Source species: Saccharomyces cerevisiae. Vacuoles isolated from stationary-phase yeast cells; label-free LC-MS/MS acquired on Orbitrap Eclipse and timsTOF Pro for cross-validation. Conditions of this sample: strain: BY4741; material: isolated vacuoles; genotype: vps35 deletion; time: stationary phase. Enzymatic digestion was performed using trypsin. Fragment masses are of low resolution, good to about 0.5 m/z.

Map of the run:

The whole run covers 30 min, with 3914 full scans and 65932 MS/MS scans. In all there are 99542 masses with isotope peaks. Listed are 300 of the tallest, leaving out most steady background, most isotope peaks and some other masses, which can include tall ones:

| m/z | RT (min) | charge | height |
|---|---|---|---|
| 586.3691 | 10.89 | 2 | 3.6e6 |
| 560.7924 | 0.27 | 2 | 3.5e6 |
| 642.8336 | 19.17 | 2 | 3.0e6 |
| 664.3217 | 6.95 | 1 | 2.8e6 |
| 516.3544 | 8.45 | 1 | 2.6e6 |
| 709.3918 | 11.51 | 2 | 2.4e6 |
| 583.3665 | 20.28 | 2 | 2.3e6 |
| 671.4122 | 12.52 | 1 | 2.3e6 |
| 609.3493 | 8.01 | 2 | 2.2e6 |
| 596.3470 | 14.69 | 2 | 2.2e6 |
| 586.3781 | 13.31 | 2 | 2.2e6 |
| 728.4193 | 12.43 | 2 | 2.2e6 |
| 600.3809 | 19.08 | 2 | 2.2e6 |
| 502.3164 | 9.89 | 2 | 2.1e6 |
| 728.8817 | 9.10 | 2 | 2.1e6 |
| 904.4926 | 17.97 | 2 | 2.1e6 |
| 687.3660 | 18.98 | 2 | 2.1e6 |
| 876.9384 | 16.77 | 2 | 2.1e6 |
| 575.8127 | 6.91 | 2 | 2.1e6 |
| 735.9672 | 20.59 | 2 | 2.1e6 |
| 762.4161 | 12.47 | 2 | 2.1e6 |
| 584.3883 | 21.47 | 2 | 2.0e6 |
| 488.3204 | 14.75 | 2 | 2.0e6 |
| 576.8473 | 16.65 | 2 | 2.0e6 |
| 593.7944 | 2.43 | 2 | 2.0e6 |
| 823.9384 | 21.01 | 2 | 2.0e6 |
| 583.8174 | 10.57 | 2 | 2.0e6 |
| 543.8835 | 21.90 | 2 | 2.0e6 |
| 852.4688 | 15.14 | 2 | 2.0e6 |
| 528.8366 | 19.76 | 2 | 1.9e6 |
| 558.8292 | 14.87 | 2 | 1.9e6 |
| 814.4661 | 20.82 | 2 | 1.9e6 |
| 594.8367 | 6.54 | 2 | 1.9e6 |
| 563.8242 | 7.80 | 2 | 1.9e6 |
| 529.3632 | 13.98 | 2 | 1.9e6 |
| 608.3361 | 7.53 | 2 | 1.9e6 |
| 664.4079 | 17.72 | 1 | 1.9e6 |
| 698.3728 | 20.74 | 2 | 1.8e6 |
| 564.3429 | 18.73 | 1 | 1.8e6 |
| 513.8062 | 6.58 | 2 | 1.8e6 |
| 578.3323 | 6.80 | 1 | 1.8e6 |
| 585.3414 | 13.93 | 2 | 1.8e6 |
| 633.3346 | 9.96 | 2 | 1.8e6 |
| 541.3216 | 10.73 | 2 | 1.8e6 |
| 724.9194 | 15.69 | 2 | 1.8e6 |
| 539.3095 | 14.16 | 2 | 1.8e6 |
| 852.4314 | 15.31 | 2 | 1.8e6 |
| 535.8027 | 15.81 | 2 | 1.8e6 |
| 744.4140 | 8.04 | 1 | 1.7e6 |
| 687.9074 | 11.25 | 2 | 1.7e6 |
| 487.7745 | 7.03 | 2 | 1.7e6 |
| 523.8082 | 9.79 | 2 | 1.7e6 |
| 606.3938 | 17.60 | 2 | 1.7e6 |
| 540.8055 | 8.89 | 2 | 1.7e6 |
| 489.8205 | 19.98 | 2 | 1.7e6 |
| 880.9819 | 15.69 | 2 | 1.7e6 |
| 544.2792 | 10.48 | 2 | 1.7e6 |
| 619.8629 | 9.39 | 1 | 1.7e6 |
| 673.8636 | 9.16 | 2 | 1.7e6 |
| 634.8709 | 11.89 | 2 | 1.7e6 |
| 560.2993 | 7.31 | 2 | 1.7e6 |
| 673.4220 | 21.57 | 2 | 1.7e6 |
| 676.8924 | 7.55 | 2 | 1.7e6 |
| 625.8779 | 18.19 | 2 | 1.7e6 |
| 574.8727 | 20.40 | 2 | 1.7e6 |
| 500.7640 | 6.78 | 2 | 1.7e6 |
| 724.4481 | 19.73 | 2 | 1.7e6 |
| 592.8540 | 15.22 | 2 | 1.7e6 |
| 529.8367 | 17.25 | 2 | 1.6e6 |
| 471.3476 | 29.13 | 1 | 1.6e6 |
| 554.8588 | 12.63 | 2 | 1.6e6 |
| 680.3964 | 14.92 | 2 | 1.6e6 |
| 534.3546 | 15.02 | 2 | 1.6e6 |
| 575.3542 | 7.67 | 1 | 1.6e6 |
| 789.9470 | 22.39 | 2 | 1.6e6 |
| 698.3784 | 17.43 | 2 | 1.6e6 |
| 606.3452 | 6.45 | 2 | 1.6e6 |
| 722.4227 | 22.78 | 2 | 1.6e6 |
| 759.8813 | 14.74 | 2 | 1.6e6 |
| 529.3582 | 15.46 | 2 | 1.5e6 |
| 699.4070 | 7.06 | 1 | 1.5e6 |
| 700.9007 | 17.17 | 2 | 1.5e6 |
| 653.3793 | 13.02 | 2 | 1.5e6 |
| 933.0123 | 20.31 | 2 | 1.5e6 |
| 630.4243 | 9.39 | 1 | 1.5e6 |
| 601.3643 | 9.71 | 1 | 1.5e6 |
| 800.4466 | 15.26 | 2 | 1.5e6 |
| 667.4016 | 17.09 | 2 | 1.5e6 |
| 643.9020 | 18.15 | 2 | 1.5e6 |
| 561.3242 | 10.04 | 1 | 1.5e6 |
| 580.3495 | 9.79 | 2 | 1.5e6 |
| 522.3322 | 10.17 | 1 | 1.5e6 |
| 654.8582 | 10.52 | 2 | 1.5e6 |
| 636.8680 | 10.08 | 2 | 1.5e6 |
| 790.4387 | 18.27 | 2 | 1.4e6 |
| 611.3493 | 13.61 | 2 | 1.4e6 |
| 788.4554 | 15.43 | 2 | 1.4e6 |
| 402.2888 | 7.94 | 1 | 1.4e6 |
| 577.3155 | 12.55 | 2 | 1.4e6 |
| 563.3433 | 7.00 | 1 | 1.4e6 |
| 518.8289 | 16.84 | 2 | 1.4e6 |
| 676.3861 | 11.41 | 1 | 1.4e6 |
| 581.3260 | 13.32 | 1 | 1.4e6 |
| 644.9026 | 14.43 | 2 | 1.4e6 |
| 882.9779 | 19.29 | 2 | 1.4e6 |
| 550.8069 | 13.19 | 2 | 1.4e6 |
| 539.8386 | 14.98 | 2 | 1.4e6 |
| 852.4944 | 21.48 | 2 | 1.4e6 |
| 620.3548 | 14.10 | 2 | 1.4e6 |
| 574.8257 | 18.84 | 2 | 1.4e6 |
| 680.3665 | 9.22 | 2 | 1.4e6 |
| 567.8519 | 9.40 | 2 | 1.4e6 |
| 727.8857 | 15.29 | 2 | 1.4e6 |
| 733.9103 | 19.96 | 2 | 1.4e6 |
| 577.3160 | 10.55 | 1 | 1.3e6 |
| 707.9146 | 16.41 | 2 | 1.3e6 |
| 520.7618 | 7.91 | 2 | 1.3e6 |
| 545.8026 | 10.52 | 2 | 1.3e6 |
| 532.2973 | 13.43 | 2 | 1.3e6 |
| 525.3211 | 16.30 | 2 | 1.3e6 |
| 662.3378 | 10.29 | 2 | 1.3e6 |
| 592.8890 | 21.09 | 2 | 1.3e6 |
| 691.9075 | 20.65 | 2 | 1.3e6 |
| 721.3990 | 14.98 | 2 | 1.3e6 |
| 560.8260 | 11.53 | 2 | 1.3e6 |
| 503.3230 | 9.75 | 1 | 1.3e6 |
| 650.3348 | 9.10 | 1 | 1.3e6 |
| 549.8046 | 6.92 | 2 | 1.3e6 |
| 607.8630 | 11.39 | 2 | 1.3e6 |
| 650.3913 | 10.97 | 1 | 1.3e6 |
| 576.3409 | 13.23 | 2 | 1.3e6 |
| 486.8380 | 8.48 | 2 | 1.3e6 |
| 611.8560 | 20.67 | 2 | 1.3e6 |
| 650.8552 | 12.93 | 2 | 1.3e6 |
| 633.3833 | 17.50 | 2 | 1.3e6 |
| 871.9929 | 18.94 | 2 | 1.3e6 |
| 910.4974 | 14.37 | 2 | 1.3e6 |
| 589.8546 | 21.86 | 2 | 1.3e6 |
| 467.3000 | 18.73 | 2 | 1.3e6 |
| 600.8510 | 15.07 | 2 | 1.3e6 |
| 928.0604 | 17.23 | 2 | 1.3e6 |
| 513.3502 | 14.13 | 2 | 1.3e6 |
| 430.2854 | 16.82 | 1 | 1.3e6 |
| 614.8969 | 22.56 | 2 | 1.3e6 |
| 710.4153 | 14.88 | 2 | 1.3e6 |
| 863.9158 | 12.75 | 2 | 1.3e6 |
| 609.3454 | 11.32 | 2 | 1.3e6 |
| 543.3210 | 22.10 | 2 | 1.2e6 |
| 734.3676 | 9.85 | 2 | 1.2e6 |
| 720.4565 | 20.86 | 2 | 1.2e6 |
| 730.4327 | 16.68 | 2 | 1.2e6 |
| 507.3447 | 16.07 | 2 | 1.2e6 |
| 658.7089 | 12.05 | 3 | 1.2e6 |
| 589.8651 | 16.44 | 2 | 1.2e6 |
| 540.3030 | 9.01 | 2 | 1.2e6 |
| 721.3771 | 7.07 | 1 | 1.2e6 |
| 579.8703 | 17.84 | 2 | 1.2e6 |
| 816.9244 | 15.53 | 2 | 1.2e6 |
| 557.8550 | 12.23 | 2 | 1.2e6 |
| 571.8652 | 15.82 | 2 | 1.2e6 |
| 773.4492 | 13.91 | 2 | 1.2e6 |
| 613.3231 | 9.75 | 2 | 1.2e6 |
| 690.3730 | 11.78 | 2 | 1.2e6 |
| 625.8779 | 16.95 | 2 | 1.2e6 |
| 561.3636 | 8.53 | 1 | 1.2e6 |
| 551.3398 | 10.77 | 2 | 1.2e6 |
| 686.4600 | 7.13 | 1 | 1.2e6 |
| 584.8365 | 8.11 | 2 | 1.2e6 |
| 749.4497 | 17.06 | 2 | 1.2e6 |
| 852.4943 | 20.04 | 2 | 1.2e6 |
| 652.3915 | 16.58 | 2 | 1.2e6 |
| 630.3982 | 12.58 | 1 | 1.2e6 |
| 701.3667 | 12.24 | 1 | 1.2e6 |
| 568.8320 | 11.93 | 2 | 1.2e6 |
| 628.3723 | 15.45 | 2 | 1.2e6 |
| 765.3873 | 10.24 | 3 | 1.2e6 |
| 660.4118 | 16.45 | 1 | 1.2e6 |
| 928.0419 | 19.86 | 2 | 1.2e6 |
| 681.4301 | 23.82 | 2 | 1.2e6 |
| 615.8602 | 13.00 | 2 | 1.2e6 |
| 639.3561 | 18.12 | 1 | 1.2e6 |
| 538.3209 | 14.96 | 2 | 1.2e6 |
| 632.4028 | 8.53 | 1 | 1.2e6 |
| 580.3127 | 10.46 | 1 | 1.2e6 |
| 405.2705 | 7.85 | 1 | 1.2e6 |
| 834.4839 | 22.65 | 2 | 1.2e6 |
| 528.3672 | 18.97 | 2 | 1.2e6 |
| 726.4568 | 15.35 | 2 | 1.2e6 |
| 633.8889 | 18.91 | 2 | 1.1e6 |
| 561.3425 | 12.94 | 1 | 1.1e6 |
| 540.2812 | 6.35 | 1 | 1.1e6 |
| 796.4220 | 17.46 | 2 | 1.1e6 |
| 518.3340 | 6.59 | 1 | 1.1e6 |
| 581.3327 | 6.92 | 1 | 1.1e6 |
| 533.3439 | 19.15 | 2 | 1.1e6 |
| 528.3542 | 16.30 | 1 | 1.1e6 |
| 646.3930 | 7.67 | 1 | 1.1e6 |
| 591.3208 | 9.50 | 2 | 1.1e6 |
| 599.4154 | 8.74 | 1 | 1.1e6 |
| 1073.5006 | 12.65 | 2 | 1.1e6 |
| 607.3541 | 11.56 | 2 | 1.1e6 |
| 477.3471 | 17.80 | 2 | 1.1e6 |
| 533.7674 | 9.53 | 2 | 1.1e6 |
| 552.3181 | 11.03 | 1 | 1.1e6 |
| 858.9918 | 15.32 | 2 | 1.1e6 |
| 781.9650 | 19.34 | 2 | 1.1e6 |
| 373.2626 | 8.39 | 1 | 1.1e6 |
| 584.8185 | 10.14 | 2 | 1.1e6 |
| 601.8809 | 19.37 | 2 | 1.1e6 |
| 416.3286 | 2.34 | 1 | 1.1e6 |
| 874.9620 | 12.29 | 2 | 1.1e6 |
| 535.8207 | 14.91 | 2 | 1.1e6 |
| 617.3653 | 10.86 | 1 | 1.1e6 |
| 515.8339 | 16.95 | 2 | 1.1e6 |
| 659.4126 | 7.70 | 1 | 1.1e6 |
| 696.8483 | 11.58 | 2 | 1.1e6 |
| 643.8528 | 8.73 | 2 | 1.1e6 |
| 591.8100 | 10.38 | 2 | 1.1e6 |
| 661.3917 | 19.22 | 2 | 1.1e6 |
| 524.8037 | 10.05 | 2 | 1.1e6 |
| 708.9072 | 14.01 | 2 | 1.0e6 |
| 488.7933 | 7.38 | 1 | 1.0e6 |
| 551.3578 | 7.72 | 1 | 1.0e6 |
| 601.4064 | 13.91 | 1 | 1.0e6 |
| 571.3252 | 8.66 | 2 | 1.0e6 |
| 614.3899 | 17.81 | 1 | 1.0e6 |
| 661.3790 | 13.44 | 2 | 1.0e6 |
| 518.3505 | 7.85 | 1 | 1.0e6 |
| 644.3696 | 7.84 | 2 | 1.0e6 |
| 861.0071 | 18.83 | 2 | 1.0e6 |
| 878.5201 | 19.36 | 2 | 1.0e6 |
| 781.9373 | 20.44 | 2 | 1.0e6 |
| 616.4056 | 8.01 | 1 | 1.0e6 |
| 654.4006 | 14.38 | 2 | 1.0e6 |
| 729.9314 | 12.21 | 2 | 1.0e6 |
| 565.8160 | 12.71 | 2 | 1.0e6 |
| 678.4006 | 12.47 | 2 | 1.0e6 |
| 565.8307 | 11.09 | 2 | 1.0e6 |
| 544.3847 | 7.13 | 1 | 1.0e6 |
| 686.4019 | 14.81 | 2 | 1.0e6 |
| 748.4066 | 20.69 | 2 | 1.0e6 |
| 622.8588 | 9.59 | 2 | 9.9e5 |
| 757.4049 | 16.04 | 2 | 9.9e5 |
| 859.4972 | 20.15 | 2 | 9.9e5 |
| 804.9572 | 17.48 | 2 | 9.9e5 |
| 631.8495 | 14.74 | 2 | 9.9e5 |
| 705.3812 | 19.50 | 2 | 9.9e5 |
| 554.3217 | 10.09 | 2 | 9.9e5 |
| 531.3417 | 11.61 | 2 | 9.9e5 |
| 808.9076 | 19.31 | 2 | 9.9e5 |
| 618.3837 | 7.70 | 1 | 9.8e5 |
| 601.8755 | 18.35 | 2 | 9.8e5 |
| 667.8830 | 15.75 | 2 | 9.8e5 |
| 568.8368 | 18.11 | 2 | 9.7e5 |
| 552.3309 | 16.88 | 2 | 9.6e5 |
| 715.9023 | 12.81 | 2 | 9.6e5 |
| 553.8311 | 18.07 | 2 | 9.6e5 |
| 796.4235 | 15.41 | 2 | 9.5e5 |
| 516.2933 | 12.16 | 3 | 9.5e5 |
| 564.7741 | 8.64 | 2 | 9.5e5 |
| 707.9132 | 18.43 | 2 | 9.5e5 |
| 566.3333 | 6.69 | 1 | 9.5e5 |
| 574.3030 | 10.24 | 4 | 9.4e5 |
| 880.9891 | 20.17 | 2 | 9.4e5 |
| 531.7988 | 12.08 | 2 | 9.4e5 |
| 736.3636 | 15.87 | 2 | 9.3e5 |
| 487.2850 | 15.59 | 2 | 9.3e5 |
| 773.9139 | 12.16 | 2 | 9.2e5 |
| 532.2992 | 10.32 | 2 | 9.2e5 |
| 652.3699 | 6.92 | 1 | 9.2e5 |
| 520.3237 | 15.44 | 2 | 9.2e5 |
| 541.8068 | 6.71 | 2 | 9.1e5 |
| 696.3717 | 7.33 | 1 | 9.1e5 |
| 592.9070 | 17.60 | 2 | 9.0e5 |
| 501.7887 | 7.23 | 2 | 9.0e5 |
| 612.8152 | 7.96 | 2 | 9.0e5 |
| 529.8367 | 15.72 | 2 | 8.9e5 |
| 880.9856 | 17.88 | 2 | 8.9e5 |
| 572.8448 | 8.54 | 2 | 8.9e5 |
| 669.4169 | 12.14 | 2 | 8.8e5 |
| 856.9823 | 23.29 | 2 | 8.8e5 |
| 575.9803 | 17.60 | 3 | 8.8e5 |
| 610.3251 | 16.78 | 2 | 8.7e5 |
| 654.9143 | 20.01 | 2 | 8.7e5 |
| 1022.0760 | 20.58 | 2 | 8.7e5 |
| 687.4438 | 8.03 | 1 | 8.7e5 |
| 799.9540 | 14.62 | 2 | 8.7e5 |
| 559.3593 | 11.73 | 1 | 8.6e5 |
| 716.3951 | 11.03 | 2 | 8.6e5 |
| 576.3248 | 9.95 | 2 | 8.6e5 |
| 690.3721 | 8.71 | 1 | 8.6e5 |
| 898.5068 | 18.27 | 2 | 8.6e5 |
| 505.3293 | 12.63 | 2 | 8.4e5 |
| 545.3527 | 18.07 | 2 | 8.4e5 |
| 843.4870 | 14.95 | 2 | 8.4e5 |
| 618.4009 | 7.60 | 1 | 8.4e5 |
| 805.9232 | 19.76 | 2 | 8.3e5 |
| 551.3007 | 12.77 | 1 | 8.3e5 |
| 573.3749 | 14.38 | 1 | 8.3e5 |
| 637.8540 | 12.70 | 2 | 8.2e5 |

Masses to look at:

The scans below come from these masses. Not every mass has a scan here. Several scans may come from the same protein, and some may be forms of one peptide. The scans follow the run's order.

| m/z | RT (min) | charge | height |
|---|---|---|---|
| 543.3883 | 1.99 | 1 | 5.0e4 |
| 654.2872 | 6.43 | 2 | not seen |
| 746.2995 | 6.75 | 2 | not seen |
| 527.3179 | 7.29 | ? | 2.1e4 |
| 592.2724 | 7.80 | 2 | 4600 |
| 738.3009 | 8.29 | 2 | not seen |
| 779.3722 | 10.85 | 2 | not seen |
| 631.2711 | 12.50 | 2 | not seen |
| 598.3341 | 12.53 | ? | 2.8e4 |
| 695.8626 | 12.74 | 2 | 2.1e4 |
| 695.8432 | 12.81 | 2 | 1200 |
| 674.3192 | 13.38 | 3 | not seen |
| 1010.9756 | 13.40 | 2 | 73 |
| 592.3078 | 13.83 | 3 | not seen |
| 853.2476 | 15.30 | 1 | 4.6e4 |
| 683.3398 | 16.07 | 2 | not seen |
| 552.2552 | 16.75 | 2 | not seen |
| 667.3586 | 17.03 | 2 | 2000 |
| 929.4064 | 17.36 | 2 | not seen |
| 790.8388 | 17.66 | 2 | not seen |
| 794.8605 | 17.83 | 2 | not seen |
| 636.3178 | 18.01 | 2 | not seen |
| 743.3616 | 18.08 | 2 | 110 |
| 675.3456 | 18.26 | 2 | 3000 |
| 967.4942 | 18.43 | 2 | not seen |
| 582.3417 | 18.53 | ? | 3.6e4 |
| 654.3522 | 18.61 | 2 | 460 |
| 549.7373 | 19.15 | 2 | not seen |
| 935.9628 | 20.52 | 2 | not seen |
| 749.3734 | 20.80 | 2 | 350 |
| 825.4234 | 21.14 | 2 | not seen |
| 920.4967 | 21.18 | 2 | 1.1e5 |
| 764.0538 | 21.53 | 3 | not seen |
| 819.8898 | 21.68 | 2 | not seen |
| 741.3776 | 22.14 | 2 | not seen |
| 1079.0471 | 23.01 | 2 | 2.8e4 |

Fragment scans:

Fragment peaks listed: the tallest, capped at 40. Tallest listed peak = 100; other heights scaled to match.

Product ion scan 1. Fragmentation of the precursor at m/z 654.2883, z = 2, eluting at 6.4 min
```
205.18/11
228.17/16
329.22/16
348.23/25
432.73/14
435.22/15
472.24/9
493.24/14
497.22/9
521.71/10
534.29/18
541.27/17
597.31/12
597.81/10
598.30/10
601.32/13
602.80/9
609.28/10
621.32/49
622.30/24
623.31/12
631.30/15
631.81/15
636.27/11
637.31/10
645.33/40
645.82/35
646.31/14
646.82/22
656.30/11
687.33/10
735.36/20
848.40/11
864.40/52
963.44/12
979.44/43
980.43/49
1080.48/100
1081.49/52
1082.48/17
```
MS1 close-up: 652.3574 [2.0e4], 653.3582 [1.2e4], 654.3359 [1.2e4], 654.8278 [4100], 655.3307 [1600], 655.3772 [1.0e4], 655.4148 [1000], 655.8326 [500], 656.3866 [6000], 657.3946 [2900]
Peptide: NITDENSGESGGK, 99%
Peak identities: b2 228.17; b3 329.22; y4 348.23; y9²⁺ 432.73; y6 534.29; y12²⁺ 597.31; y7 621.32; y7 13C 622.30; p-H2O²⁺ 645.33; b6 687.33; y8 735.36; y9 864.40; y10 979.44; y11 1080.48; y11 13C 1081.49

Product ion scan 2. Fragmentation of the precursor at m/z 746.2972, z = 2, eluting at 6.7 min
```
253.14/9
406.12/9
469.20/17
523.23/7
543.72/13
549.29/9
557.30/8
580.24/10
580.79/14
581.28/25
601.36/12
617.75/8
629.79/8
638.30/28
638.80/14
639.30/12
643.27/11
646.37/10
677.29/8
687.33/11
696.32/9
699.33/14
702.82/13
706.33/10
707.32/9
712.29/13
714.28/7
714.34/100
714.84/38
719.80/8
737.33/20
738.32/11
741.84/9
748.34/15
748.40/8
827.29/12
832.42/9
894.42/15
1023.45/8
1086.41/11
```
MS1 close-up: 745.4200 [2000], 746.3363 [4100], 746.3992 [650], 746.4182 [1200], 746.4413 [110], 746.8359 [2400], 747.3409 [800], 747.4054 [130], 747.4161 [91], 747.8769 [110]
Peptide: SEDHENDEEM(ox)IK, 99%
Peak identities: b4 469.20; b5-H2O 580.24; y9²⁺ 580.79; y10²⁺ 638.30; y11²⁺ 702.82; b6 712.29; p-H2O²⁺ 737.33; b7 827.29; y7 894.42; y8 1023.45

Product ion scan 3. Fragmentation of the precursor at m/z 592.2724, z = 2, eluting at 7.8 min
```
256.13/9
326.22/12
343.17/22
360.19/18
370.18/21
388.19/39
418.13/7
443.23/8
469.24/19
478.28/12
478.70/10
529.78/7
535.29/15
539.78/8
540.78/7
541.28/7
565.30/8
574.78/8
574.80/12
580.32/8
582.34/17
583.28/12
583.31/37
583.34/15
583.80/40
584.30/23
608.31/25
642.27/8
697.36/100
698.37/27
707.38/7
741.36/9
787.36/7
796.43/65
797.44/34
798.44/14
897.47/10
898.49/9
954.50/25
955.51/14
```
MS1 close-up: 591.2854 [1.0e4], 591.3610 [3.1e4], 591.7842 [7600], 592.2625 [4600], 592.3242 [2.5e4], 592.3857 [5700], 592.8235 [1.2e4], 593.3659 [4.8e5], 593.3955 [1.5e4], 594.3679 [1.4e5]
Peptide: NDGTVDGQAHVA, 99%
Peak identities: y3 326.22; a4 360.19; b4-H2O 370.18; b4 388.19; b5-H2O 469.24; y11²⁺ 535.29; y6-NH3 565.30; y6 582.34; p-H2O²⁺ 583.31; b7-NH3 642.27; y7 697.36; y7 13C 698.37; b8 787.36; y8 796.43; y8 13C 797.44; y9 897.47; y10 954.50; y10 13C 955.51

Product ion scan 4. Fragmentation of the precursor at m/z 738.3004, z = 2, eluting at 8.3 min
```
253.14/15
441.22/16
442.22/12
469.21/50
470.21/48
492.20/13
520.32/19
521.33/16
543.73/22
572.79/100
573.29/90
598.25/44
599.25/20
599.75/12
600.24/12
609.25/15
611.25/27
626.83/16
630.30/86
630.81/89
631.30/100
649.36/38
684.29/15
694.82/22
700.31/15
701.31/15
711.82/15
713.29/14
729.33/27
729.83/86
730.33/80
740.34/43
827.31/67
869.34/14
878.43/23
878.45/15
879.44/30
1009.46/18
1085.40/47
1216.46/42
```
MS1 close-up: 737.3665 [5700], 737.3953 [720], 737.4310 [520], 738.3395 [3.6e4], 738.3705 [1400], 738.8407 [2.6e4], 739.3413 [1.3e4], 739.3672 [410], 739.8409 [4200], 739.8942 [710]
Compared with scan 2, the neutral mass is about 15.99 Da lighter. Shared peaks include that scan's b4 and b7. Shifted by that mass, divided by the ion's charge: that scan's y7 to 878.43, y9²⁺ to 572.79, y10²⁺ to 630.30, y11²⁺ to 694.82.
Peptide: SEDHENDEEMIK, 99%
Peak identities: a4 441.22; b4 469.21; y4 520.32; y9²⁺ 572.79; b5 598.25; b5 13C 599.25; y10²⁺ 630.30; y5-H2O 631.30; y5 649.36; a6 684.29; y11²⁺ 694.82; p-H2O²⁺ 729.33; b7 827.31; y7 878.43; b9 1085.40; b10 1216.46

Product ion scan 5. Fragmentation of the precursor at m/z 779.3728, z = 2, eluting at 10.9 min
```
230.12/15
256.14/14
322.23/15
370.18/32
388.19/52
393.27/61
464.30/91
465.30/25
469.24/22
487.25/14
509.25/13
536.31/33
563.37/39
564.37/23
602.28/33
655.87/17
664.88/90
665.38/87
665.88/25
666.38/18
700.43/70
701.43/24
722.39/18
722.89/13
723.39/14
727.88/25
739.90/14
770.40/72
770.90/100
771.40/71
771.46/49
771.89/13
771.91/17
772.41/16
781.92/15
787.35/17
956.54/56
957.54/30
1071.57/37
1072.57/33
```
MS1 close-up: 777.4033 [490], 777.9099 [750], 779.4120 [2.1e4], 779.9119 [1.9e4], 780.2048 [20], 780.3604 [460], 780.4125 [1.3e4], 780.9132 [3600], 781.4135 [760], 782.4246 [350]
Compared with scan 3, the neutral mass is about 374.20 Da heavier. The peaks in common include that scan's b4 and b8. Moved by the same mass, divided by the ion's charge: scan 3's y3 to 700.43 (y6 here), y6 to 956.54 (y9 here), y7 to 1071.57 (y10 here), y11²⁺ to 722.39 (y14²⁺ here).
Peptide: NDGTVDGQAHVAAFR, 99%
Peak identities: b2 230.12; y2 322.23; b4-H2O 370.18; b4 388.19; y3 393.27; y4 464.30; y4 13C 465.30; b5-H2O 469.24; b5 487.25; y10²⁺ 536.31; y5 563.37; b6 602.28; y13-H2O²⁺ 655.87; y13²⁺ 664.88; y6 700.43; y6 13C 701.43; y14²⁺ 722.39; p-H2O²⁺ 770.40; y7 771.46; b8 787.35; y9 956.54; y9 13C 957.54; y10 1071.57

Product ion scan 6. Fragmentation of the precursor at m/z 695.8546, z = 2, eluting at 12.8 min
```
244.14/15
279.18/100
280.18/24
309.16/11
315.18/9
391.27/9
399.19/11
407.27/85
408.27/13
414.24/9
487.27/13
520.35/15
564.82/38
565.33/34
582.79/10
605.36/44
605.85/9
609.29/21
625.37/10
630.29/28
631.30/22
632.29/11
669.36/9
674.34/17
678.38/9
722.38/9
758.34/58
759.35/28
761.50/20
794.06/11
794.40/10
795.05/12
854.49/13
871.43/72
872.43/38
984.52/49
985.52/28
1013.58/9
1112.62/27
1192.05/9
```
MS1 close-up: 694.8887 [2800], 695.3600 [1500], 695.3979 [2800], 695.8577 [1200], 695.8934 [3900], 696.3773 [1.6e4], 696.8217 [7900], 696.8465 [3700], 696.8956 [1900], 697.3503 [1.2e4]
Peptide: YVDHDQIIKPY, 99%
Peak identities: y2 279.18; y3 407.27; y3 13C 408.27; a4 487.27; y4 520.35; y9²⁺ 564.82; b10²⁺ or y10-H2O²⁺ 605.36; b5 630.29; b6 758.34; b6 13C 759.35; y6 761.50; b7-NH3 854.49; b7 871.43; b7 13C 872.43; b8 984.52; b8 13C 985.52; y8 1013.58; b9 1112.62

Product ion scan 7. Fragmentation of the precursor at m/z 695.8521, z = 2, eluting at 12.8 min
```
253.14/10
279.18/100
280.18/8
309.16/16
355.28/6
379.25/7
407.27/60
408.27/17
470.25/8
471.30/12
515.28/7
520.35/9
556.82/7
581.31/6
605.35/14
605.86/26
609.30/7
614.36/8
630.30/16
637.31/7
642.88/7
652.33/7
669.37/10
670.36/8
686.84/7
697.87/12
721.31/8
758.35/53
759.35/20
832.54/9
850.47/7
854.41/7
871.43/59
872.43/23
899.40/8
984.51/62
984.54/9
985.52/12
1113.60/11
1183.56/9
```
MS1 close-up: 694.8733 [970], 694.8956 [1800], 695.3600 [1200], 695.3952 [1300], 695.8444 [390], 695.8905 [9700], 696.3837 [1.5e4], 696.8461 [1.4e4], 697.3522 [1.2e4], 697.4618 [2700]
The same precursor as scan 6 and at about the same time. The peaks in common include that scan's b5, b6, b7, b8, y2, y3 and y4.
Peptide: YVDHDQIIKPY, 99%
Peak identities: y2 279.18; y3 407.27; y3 13C 408.27; b4 515.28; y4 520.35; b10²⁺ or y10-H2O²⁺ 605.35; y10²⁺ 614.36; b5 630.30; p-H2O²⁺ 686.84; b6 758.35; b6 13C 759.35; b7-NH3 854.41; b7 871.43; b7 13C 872.43; b8 984.51

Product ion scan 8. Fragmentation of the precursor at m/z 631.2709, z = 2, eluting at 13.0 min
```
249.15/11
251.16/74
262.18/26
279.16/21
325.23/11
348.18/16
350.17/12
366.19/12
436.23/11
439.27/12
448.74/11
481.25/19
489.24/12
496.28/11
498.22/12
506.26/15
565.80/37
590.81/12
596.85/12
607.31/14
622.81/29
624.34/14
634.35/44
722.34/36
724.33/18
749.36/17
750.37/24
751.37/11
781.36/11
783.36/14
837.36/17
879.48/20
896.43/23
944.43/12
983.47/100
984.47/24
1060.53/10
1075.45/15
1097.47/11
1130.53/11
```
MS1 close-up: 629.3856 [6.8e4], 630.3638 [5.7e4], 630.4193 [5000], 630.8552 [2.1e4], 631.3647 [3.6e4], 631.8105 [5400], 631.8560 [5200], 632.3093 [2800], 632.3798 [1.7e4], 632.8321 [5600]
Peptide: MFSFDKEDDK, 99%
Peak identities: a2 251.16; y2 262.18; b2 279.16; b3-H2O 348.18; b3 366.19; y7²⁺ 448.74; y4-NH3 489.24; y4 506.26; y9²⁺ 565.80; y5 634.35; y6 749.36; y7 896.43; y8 983.47; y8 13C 984.47; b9-H2O 1097.47; y9 1130.53

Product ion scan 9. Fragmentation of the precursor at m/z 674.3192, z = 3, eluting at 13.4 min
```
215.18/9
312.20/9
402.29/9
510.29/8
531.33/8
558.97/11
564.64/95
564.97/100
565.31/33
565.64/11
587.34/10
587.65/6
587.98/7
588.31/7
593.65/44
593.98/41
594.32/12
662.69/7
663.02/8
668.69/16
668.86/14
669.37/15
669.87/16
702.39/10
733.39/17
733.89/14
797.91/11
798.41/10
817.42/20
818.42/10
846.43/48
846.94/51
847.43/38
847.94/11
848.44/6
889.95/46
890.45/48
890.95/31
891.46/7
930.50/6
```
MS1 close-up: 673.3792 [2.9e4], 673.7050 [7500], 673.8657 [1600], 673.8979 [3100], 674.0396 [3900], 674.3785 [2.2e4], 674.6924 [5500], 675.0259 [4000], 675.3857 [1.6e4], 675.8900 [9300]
Peptide: ELSPEEYDKIDGNEINR, 99%
Peak identities: a2 215.18; b3-H2O 312.20; y3 402.29; y4 531.33; y14³⁺ 564.97; y10²⁺ 587.34; y15³⁺ or b10-H2O²⁺ 593.98; y11²⁺ 668.86; y6 702.39; y12²⁺ 733.39; y13²⁺ 797.91; y7 817.42; y7 13C 818.42; y14²⁺ 846.43; y15²⁺ 889.95; y8 930.50

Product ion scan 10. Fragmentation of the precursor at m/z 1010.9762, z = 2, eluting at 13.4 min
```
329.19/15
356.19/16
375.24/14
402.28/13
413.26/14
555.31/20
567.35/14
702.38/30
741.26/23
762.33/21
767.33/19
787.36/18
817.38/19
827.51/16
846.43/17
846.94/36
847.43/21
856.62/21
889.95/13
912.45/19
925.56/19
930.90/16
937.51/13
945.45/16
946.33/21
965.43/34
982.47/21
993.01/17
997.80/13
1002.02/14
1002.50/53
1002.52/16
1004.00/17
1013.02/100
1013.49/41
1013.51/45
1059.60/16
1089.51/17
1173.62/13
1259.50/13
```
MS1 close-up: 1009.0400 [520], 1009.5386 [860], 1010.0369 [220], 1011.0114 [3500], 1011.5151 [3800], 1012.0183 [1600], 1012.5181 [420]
Same neutral mass as scan 9, in a different charge state and at about the same time. The peaks in common include that scan's y3, y6, y7, y14²⁺ and y15²⁺.
Peptide: ELSPEEYDKIDGNEINR, 99%
Peak identities: y3 402.28; y6 702.38; y7 817.38; y14²⁺ 846.43; y15²⁺ 889.95; y8-H2O 912.45; b8-H2O 945.45; p-H2O²⁺ 1002.02; y10 1173.62

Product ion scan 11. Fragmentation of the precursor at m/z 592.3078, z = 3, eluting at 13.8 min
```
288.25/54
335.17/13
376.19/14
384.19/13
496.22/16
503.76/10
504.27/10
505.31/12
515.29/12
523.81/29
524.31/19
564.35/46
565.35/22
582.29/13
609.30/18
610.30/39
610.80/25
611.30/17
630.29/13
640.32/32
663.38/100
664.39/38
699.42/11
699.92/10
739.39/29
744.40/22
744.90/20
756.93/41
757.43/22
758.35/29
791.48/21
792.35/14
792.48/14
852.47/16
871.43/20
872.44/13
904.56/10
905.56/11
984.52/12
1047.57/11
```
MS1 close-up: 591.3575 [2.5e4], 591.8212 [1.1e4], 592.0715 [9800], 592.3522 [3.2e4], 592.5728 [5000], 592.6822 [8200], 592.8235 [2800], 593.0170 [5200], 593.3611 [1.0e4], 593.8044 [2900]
Against scan 6, the neutral mass is about 384.21 Da heavier. The peaks in common include that scan's b5, b6, b7 and b8. Moved by the same mass, divided by the ion's charge: that scan's y2 to 663.38 (y5 here), y3 to 791.48 (y6 here), y4 to 904.56 (y7 here), y9²⁺ to 756.93 (y12²⁺ here).
Peptide: YVDHDQIIKPYDLR, 99%
Peak identities: y2 288.25; y12³⁺ 505.31; b4 515.29; y9-H2O²⁺ 564.35; b5 630.29; y5 663.38; y5 13C 664.39; y11²⁺ 699.42; b12²⁺ 744.40; y12²⁺ 756.93; b6 758.35; y6 791.48; y6 13C 792.35; b7 871.43; b7 13C 872.44; y7 904.56; b8 984.52

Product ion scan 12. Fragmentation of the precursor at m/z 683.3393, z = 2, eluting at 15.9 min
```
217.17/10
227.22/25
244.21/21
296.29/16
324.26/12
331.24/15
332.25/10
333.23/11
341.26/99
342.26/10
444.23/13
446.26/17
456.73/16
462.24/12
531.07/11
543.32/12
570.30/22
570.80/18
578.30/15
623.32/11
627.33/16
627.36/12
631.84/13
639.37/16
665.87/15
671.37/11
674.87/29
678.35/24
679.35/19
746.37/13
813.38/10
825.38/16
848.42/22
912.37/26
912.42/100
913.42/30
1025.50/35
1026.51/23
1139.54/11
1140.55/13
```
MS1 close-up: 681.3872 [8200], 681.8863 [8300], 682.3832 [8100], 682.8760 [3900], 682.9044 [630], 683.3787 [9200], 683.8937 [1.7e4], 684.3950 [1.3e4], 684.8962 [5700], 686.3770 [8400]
Peptide: LLNISM(ox)TMDSPK, 98%
Peak identities: b2 227.22; y2 244.21; b3-NH3 324.26; y3 331.24; b3 341.26; y4 446.26; y8²⁺ 456.73; y10²⁺ 570.30; b6-NH3 671.37; y6 678.35; y7 825.38; y8 912.42; y8 13C 913.42; y9 1025.50; y9 13C 1026.51; y10 1139.54

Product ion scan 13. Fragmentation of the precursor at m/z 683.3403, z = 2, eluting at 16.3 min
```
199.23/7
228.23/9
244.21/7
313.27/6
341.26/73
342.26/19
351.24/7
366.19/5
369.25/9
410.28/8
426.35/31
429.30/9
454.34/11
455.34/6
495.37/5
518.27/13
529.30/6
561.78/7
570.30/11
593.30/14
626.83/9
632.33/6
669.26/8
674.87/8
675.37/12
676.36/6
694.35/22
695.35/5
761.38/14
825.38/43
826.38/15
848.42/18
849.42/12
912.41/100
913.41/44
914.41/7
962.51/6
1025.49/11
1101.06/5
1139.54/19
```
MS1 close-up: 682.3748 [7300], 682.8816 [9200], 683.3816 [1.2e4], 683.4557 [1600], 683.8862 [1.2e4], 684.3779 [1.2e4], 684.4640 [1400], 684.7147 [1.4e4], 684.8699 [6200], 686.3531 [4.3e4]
The same precursor as scan 12 and at about the same time. A modification may sit on another residue here, which would move the fragments between the two sites. Shared peaks include scan 12's b3, y2, y7, y8, y9, y10 and y10²⁺.
Peptide: LLNISMTM(ox)DSPK, 99%
Peak identities: a2 199.23; y2 244.21; b3 341.26; a4 426.35; y4-NH3 429.30; b4 454.34; y10²⁺ 570.30; y5 593.30; y11²⁺ 626.83; y6 694.35; y6 13C 695.35; y7 825.38; y7 13C 826.38; y8 912.41; y8 13C 913.41; y9 1025.49; y10 1139.54

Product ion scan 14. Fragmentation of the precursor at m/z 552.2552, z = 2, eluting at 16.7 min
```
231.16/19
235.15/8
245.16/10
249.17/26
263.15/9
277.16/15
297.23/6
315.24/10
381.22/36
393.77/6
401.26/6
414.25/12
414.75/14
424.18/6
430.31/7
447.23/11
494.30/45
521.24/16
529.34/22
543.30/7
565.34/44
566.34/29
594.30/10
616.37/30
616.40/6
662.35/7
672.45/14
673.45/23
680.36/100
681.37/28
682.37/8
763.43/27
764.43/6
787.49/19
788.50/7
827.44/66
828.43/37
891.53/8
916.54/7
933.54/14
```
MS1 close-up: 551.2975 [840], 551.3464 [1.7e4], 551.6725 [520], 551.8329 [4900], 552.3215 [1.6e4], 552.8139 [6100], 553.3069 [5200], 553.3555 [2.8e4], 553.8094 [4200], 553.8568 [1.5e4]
Peptide: EFFDAIM(ox)SK, 99%
Peak identities: a2 249.17; b2 277.16; y3 381.22; y7²⁺ 414.25; b3 424.18; y4 494.30; b4-H2O 521.24; p-H2O²⁺ 543.30; y5 565.34; y6-H2O 662.35; y6 680.36; y6 13C 681.37; y7 827.44; y7 13C 828.43

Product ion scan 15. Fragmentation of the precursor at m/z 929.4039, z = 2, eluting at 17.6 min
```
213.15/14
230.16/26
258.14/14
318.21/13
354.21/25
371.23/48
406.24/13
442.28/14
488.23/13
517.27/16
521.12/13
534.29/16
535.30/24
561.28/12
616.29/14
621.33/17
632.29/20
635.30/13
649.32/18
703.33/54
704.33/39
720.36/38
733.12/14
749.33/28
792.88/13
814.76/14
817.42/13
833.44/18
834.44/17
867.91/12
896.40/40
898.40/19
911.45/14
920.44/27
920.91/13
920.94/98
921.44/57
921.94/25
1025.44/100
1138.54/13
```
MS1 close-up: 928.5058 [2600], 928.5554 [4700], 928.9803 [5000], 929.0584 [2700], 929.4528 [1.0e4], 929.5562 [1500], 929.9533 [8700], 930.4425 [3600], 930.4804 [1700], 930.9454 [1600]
Peptide: QELYDAIEFDENEDK, 99%
Peak identities: a2 230.16; b2 258.14; b3-NH3 354.21; b3 371.23; y4-NH3 488.23; b4-NH3 517.27; b4 534.29; y5-H2O 616.29; a5 621.33; b5-NH3 632.29; b5 649.32; b6-NH3 703.33; b6 720.36; y6 749.33; b7 833.44; y7 896.40; p-H2O²⁺ 920.44; y8 1025.44; y9 1138.54

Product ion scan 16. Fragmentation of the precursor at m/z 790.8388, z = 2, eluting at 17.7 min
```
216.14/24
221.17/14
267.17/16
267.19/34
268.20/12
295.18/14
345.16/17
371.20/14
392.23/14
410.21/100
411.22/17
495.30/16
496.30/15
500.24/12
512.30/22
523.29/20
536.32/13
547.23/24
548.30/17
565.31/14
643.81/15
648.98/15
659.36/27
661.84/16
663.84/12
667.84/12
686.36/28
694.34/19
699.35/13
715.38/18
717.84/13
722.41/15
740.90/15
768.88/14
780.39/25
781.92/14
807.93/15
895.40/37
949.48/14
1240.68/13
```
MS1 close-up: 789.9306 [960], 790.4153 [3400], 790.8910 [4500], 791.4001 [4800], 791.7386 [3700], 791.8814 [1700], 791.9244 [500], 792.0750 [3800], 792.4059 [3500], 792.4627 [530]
Peptide: FFDLYDSEENSSK, 65%
Peak identities: y2-H2O 216.14; a2 267.19; b2 295.18; b3-H2O 392.23; b3 410.21; b3 13C 411.22; a4 495.30; b4 523.29; y5-NH3 547.23; y11²⁺ 643.81; b5 686.36; y7 780.39; p-H2O²⁺ 781.92; y8 895.40

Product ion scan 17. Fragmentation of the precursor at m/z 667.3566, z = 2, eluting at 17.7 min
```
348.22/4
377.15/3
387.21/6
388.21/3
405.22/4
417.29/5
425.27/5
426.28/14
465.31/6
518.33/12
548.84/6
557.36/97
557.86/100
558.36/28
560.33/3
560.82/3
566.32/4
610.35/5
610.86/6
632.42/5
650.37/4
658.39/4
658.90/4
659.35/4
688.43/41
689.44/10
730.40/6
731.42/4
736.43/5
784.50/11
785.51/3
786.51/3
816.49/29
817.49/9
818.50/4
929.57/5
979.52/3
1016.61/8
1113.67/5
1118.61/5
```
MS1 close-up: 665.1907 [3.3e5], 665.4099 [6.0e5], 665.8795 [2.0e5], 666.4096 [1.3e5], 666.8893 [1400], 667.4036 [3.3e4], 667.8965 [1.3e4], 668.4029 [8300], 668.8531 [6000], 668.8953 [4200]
Peptide: GYPSIQGITLER, 99%
Peak identities: a4 377.15; b4-H2O 387.21; b4 405.22; y3 417.29; y8²⁺ 465.31; y4 or b5 518.33; y10²⁺ 557.36; p-H2O²⁺ 658.39; y6 688.43; y6 13C 689.44; y7 or b8 816.49; y8 929.57; y9 1016.61; y10 1113.67

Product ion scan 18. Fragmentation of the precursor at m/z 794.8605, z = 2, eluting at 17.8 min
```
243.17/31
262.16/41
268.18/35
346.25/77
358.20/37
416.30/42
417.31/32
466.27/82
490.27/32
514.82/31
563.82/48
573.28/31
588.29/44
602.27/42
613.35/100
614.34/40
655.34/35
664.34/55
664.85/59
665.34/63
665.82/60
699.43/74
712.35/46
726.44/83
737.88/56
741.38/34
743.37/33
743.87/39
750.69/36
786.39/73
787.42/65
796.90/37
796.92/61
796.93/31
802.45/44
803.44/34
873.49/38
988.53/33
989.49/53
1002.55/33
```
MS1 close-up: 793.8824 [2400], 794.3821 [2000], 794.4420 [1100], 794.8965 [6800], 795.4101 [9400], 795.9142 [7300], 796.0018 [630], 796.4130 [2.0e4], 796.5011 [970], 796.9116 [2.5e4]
Peptide: NFSDHDFIFYQR, 99%
Peak identities: b2 262.16; y3 466.27; y4 613.35; y4 13C 614.34; y10²⁺ 664.34; y5 726.44; y11²⁺ 737.88; y6 873.49; y7 988.53

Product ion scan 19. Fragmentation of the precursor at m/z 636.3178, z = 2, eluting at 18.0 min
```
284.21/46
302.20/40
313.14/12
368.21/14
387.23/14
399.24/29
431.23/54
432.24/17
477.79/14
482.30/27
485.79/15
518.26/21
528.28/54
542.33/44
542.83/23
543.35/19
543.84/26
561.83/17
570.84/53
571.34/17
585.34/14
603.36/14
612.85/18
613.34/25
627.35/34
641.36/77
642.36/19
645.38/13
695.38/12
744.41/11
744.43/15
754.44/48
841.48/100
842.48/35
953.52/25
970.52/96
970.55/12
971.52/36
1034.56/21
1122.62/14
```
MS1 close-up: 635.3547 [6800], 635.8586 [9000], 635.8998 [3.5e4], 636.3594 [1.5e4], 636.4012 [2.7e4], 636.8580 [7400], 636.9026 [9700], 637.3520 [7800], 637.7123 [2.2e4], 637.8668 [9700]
Peptide: MGIESLLEDHK, 99%
Peak identities: y2 284.21; b3 302.20; y3 399.24; b4 431.23; b4 13C 432.24; y8²⁺ 485.79; b5 518.26; y4 528.28; y9²⁺ 542.33; y10-H2O²⁺ 561.83; y10²⁺ 570.84; a6 603.36; b6-H2O 613.34; p-H2O²⁺ 627.35; y5 641.36; y5 13C 642.36; b7 744.43; y6 754.44; y7 841.48; y7 13C 842.48; y8-NH3 953.52; y8 970.52; y10-H2O 1122.62

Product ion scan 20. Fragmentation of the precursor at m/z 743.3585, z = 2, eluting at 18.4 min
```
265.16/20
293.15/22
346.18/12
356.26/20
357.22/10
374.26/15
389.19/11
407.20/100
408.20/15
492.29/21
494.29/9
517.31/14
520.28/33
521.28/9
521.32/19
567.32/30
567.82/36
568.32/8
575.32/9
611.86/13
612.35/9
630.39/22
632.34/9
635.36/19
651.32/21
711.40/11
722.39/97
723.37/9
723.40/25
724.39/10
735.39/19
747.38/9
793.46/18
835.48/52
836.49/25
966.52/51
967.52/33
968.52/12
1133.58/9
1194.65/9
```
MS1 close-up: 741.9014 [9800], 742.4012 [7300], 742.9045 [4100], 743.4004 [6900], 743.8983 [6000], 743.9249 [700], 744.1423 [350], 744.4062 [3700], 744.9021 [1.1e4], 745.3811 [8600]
Peptide: YENIMLSNFAQR, 99%
Peak identities: a2 265.16; b2 293.15; y3-H2O 356.26; y3 374.26; b3-H2O 389.19; b3 407.20; b3 13C 408.20; a4 492.29; b4 520.28; y4 521.32; y5 635.36; b5 651.32; y6 722.39; y6 13C 723.37; b6-NH3 747.38; y7 835.48; y7 13C 836.49; y8 966.52; y8 13C 967.52

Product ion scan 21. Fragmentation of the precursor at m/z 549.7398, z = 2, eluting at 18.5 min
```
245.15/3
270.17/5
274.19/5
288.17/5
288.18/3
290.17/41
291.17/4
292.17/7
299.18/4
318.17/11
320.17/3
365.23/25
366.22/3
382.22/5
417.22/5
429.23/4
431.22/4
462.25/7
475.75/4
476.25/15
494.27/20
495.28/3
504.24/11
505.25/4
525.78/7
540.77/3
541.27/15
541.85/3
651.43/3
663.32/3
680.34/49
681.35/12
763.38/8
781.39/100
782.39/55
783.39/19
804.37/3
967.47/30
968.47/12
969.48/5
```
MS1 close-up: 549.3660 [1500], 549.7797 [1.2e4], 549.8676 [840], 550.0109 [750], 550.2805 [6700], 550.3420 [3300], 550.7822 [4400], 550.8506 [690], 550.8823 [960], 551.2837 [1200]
Peptide: MWTWESMK, 99%
Peak identities: a2 290.17; b2 318.17; y3 365.23; y3 13C 366.22; y4-H2O 476.25; y4 494.27; y4 13C 495.28; p-H2O²⁺ 540.77; y5-NH3 663.32; y5 680.34; y5 13C 681.35; y6-H2O 763.38; y6 781.39; y6 13C 782.39; b6-NH3 804.37; y7 967.47; y7 13C 968.47

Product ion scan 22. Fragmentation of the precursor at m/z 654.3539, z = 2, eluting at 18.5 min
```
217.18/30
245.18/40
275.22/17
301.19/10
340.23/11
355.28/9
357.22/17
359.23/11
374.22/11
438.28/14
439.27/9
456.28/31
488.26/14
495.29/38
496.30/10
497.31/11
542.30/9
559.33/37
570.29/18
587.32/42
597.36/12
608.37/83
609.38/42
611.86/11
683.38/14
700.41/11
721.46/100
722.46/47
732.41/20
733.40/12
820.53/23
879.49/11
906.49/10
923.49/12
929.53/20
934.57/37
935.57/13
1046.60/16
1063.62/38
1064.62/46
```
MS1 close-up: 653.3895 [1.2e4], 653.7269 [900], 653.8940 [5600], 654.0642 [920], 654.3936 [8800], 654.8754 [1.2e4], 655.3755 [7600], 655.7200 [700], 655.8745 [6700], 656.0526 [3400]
Peptide: MLENVILGYQK, 99%
Peak identities: a2 217.18; b2 245.18; y2 275.22; b3-NH3 357.22; b3 374.22; y3 438.28; b4 488.26; y4 495.29; y4 13C 496.30; b5-NH3 570.29; b5 587.32; y5 608.37; y5 13C 609.38; b6-NH3 683.38; b6 700.41; y6 721.46; y6 13C 722.46; y7 820.53; y8 934.57; y8 13C 935.57; y9-NH3 1046.60; y9 1063.62

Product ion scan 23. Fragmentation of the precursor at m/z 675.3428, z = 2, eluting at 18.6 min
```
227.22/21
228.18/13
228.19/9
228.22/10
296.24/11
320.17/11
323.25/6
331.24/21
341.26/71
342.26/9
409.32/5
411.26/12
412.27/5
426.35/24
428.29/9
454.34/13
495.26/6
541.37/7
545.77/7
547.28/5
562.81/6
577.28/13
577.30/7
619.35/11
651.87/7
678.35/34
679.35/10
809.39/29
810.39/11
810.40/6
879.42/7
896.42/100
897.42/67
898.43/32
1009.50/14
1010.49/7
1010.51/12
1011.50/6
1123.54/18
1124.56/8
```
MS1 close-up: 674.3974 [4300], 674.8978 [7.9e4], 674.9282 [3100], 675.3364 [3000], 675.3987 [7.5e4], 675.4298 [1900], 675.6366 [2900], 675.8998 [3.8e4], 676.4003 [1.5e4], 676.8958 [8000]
Against scan 12, this peptide measures about 15.99 Da lighter. Recurring here: scan 12's b2, b3, y3 and y6. Shifted by that mass: scan 12's y7 to 809.39, y8 to 896.42, y9 to 1009.50, y10 to 1123.54.
Peptide: LLNISMTMDSPK, 99%
Peak identities: b2 227.22; b3-H2O 323.25; y3 331.24; b3 341.26; a4 426.35; y4-H2O 428.29; b4 454.34; b5 541.37; y5 577.28; y6 678.35; y6 13C 679.35; y7 809.39; y7 13C 810.39; y8-NH3 879.42; y8 896.42; y8 13C 897.42; y9 1009.50; y9 13C 1010.49; y10 1123.54; y10 13C 1124.56

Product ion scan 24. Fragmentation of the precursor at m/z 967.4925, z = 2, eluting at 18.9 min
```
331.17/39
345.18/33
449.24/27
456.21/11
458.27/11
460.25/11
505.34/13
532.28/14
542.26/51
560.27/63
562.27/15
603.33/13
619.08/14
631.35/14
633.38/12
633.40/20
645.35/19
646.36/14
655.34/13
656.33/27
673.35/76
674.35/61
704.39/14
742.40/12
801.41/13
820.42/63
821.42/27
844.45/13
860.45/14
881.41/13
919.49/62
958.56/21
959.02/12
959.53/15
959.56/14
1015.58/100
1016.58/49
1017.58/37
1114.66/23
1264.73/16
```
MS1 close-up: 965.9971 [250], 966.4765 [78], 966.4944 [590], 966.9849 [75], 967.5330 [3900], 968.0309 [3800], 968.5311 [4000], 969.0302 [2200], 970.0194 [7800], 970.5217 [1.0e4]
Peptide: SQDTQIFVGPDIQSTIGK, 99%
Peak identities: b3 331.17; y5 505.34; a5 532.28; b5-H2O 542.26; b5 560.27; y12²⁺ 631.35; y6 633.40; a6 645.35; b6-H2O 655.34; b6-NH3 656.33; b6 673.35; b7 820.42; b7 13C 821.42; y8-NH3 844.45; y16²⁺ 860.45; b8 919.49; y10 1015.58; y10 13C 1016.58; y11 1114.66

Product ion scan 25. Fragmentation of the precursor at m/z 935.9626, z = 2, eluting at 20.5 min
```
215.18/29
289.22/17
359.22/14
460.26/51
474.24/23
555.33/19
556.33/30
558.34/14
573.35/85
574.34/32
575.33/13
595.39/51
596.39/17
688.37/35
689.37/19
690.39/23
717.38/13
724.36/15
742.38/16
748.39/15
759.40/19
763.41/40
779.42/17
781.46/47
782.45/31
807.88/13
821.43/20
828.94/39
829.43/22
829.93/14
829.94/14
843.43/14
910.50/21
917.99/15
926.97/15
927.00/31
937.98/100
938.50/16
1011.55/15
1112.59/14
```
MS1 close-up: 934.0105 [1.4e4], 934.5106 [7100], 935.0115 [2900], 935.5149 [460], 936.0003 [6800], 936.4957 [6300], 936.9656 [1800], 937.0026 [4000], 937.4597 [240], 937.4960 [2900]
Peptide: TIMNIDATTEGENLHVL, 99%
Peak identities: b2 215.18; b4 460.26; b5-H2O 555.33; b5-NH3 556.33; b5 573.35; b5 13C 574.34; y5 595.39; y5 13C 596.39; b6 688.37; b6 13C 689.37; y6 724.36; b7-NH3 742.38; b7 759.40; y14²⁺ or y7-H2O 763.41; y7 781.46; y15²⁺ 828.94; b8-NH3 843.43; y8 910.50; p-H2O²⁺ 927.00; y9 1011.55; y10 1112.59

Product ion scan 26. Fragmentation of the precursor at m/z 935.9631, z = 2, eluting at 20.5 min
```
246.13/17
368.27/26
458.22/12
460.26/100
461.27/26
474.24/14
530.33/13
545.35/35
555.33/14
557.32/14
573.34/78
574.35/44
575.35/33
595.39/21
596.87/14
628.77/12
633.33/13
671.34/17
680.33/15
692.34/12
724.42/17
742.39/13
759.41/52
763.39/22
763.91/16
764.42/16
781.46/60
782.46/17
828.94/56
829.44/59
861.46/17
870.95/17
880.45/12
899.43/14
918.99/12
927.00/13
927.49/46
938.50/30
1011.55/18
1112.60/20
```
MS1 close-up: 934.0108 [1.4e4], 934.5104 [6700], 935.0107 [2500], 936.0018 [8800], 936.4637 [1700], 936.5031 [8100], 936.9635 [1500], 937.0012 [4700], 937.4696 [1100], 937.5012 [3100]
Same precursor as scan 25 and at about the same time. Recurring here: scan 25's b5, b7, y5, y6, y7, y9, y10 and y15²⁺.
Peptide: TIMNIDATTEGENLHVL, 99%
Peak identities: y3 368.27; b4 460.26; b4 13C 461.27; a5 545.35; b5-H2O 555.33; b5 573.34; y5 595.39; b6-NH3 671.34; y6 724.42; b7-NH3 742.39; b7 759.41; y14²⁺ or y7-H2O 763.39; y7 781.46; y7 13C 782.46; y15²⁺ 828.94; p-H2O²⁺ 927.00; y9 1011.55; y10 1112.60

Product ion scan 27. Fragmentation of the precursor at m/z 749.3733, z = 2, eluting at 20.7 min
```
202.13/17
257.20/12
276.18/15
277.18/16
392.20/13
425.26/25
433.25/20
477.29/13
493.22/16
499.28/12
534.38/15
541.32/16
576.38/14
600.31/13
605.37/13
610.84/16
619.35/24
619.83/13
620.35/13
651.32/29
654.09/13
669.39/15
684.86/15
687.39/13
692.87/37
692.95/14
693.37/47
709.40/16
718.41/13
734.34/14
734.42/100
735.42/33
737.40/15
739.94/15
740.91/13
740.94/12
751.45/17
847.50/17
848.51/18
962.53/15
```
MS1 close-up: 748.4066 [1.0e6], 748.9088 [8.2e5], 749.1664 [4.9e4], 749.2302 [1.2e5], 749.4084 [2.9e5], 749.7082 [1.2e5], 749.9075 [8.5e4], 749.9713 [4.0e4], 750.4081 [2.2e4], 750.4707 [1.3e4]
Peptide: IM(ox)FQDIGC(cam)SLGLK, 90%
Peak identities: y5-H2O 499.28; y11²⁺ 619.35; b5 651.32; y12²⁺ 692.87; y7 734.42; y7 13C 735.42; y8 847.50; y9 962.53

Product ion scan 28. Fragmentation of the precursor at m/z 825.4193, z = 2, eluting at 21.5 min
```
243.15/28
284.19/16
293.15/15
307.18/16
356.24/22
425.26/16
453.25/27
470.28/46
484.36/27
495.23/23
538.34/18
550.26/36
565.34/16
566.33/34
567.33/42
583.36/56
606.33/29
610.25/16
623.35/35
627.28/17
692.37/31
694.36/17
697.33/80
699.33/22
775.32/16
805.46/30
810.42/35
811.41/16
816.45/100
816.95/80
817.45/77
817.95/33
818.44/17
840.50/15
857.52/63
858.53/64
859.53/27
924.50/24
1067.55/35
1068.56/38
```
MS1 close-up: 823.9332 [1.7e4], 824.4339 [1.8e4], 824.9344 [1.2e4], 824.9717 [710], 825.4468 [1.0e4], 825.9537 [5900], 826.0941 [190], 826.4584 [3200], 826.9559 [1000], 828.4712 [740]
Peptide: QNLNLGSIIFENC(cam)K, 99%
Peak identities: b2 243.15; y2 307.18; b3 356.24; b4-NH3 453.25; b4 470.28; y4 550.26; b5-H2O 565.34; b5-NH3 566.33; b5 583.36; b6-NH3 623.35; y5 697.33; y6 810.42; y6 13C 811.41; p-H2O²⁺ 816.45; b8 840.50; y9 1067.55

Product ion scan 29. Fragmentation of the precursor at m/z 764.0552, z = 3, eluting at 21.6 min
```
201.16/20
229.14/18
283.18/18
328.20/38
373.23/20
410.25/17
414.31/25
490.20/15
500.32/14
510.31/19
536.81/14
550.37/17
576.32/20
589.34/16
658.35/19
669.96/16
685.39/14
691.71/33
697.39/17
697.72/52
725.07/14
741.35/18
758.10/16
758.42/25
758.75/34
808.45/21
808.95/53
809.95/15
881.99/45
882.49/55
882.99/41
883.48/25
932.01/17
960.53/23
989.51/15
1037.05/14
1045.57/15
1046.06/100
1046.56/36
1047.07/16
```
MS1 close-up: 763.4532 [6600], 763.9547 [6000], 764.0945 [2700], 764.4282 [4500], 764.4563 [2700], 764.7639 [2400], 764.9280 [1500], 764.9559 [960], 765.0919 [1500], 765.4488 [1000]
Peptide: TVNGGVFMNDEYLSHVILPGK, 90%
Peak identities: b2 201.16; y3-H2O 283.18; y4 414.31; a6 500.32; b6-H2O or y5-NH3 510.31; b7-NH3 658.35; y19³⁺ 697.72; p-H2O³⁺ 758.42; y14²⁺ 808.45; y15²⁺ 881.99; y19²⁺ 1045.57

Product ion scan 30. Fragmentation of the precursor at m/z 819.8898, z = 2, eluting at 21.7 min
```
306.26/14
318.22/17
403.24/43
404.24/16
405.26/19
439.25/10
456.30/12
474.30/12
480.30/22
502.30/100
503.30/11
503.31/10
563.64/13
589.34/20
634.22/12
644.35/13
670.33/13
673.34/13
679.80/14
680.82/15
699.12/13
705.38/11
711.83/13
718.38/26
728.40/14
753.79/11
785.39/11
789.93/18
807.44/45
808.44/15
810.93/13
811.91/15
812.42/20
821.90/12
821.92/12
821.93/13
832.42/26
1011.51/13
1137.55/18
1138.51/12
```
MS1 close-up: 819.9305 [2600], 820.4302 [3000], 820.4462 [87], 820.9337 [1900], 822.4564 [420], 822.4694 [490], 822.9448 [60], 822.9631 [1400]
Peptide: PSFAVSENPTEWFK, 75%
Peak identities: b4 403.24; b4 13C 404.24; a5 474.30; y3 480.30; b5 502.30; b5 13C 503.30; b6 589.34; b7 718.38; y6 807.44; y6 13C 808.44; p-H2O²⁺ 810.93; b8 832.42; y9 1137.55; y9 13C 1138.51

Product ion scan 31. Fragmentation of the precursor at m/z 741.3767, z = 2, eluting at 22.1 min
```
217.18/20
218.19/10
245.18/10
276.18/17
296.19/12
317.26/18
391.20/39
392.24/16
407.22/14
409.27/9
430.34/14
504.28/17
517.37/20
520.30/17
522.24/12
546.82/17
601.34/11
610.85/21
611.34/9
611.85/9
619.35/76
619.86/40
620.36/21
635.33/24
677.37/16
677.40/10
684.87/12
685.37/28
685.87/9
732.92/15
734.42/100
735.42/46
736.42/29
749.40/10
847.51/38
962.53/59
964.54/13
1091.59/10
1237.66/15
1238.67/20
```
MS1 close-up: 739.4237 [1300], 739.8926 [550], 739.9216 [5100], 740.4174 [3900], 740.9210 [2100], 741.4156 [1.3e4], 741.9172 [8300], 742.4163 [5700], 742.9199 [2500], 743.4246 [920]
Relative to scan 27, the neutral mass is about 15.99 Da lighter. Recurring here: scan 27's y7, y8, y9 and y11²⁺. Shifted by that mass, divided by the ion's charge: that scan's b5 to 635.33, y12²⁺ to 684.87.
Peptide: IMFQDIGC(cam)SLGLK, 99%
Peak identities: a2 217.18; b2 245.18; y3 317.26; b3 392.24; y4 430.34; y5 517.37; b4 520.30; y11²⁺ 619.35; b5 635.33; y6 677.37; y12²⁺ 684.87; y7 734.42; y7 13C 735.42; y8 847.51; y9 962.53; y11 1237.66

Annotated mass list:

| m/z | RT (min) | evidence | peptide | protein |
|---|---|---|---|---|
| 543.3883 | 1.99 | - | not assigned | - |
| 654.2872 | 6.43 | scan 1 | NITDENSGESGGK | VPS13 |
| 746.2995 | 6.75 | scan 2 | SEDHENDEEM(ox)IK | VPS13 |
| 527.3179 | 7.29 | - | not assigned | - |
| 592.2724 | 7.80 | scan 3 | NDGTVDGQAHVA | VPS13 |
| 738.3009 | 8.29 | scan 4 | SEDHENDEEMIK | VPS13 |
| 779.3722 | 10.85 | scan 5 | NDGTVDGQAHVAAFR | VPS13 |
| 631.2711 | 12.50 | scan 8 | MFSFDKEDDK | VPS13 |
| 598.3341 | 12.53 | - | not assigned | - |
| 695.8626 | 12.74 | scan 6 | YVDHDQIIKPY | VPS13 |
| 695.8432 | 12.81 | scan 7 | YVDHDQIIKPY | VPS13 |
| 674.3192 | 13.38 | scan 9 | ELSPEEYDKIDGNEINR | VPS13 |
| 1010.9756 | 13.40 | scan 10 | ELSPEEYDKIDGNEINR | VPS13 |
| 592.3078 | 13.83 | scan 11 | YVDHDQIIKPYDLR | VPS13 |
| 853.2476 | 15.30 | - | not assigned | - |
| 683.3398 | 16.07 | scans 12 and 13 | LLNISMTM(ox)DSPK | VPS13 |
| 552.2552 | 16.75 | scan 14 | EFFDAIM(ox)SK | VPS13 |
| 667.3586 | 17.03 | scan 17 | GYPSIQGITLER | VPS13 |
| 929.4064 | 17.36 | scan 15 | QELYDAIEFDENEDK | VPS13 |
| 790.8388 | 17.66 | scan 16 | FFDLYDSEENSSK (uncertain) | CNM67, if the peptide is right |
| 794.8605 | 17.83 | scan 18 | NFSDHDFIFYQR | VPS13 |
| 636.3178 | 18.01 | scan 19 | MGIESLLEDHK | VPS13 |
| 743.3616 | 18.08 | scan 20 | YENIMLSNFAQR | CNM67 |
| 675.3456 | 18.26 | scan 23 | LLNISMTMDSPK | VPS13 |
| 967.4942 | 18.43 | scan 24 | SQDTQIFVGPDIQSTIGK | VPS13 |
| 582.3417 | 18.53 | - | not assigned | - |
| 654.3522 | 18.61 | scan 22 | MLENVILGYQK | CNM67 |
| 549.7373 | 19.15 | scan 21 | MWTWESMK | VPS13 |
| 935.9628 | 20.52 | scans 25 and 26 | TIMNIDATTEGENLHVL | VPS13 |
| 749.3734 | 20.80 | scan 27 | IM(ox)FQDIGC(cam)SLGLK | VPS13 |
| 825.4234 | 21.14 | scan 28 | QNLNLGSIIFENC(cam)K | VPS13 |
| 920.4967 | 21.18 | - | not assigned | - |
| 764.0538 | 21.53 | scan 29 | TVNGGVFMNDEYLSHVILPGK | VPS13 |
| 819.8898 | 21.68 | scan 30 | PSFAVSENPTEWFK (uncertain) | VPS13, if the peptide is right |
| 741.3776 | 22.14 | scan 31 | IMFQDIGC(cam)SLGLK | VPS13 |
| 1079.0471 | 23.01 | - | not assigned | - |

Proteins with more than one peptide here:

- Scans 1, 2, 3, 4, 5, 6, 7, 8, 9, 10, 11, 12, 13, 14, 15, 17, 18, 19, 21, 23, 24, 25, 26, 27, 28, 29 and 31: 20 peptides of Intermembrane lipid transfer protein VPS13 (VPS13, Q07878). These scans cover residues 93-104, 360-367, 486-500, 531-544, 676-686, 737-753, 763-780, 1345-1357, 1430-1457, 1497-1508, 1521-1529, 1940-1956, 2249-2258, 2428-2439, 3019-3032, 3042-3062 and 3088-3099 of its 3144 residues. Scan 30 may belong here too.
- Scans 20 and 22: 2 peptides of Chaotic nuclear migration protein 67 (CNM67, P53865). These scans cover residues 173-183 and 517-528 of its 581 residues. Scan 16 may belong here too.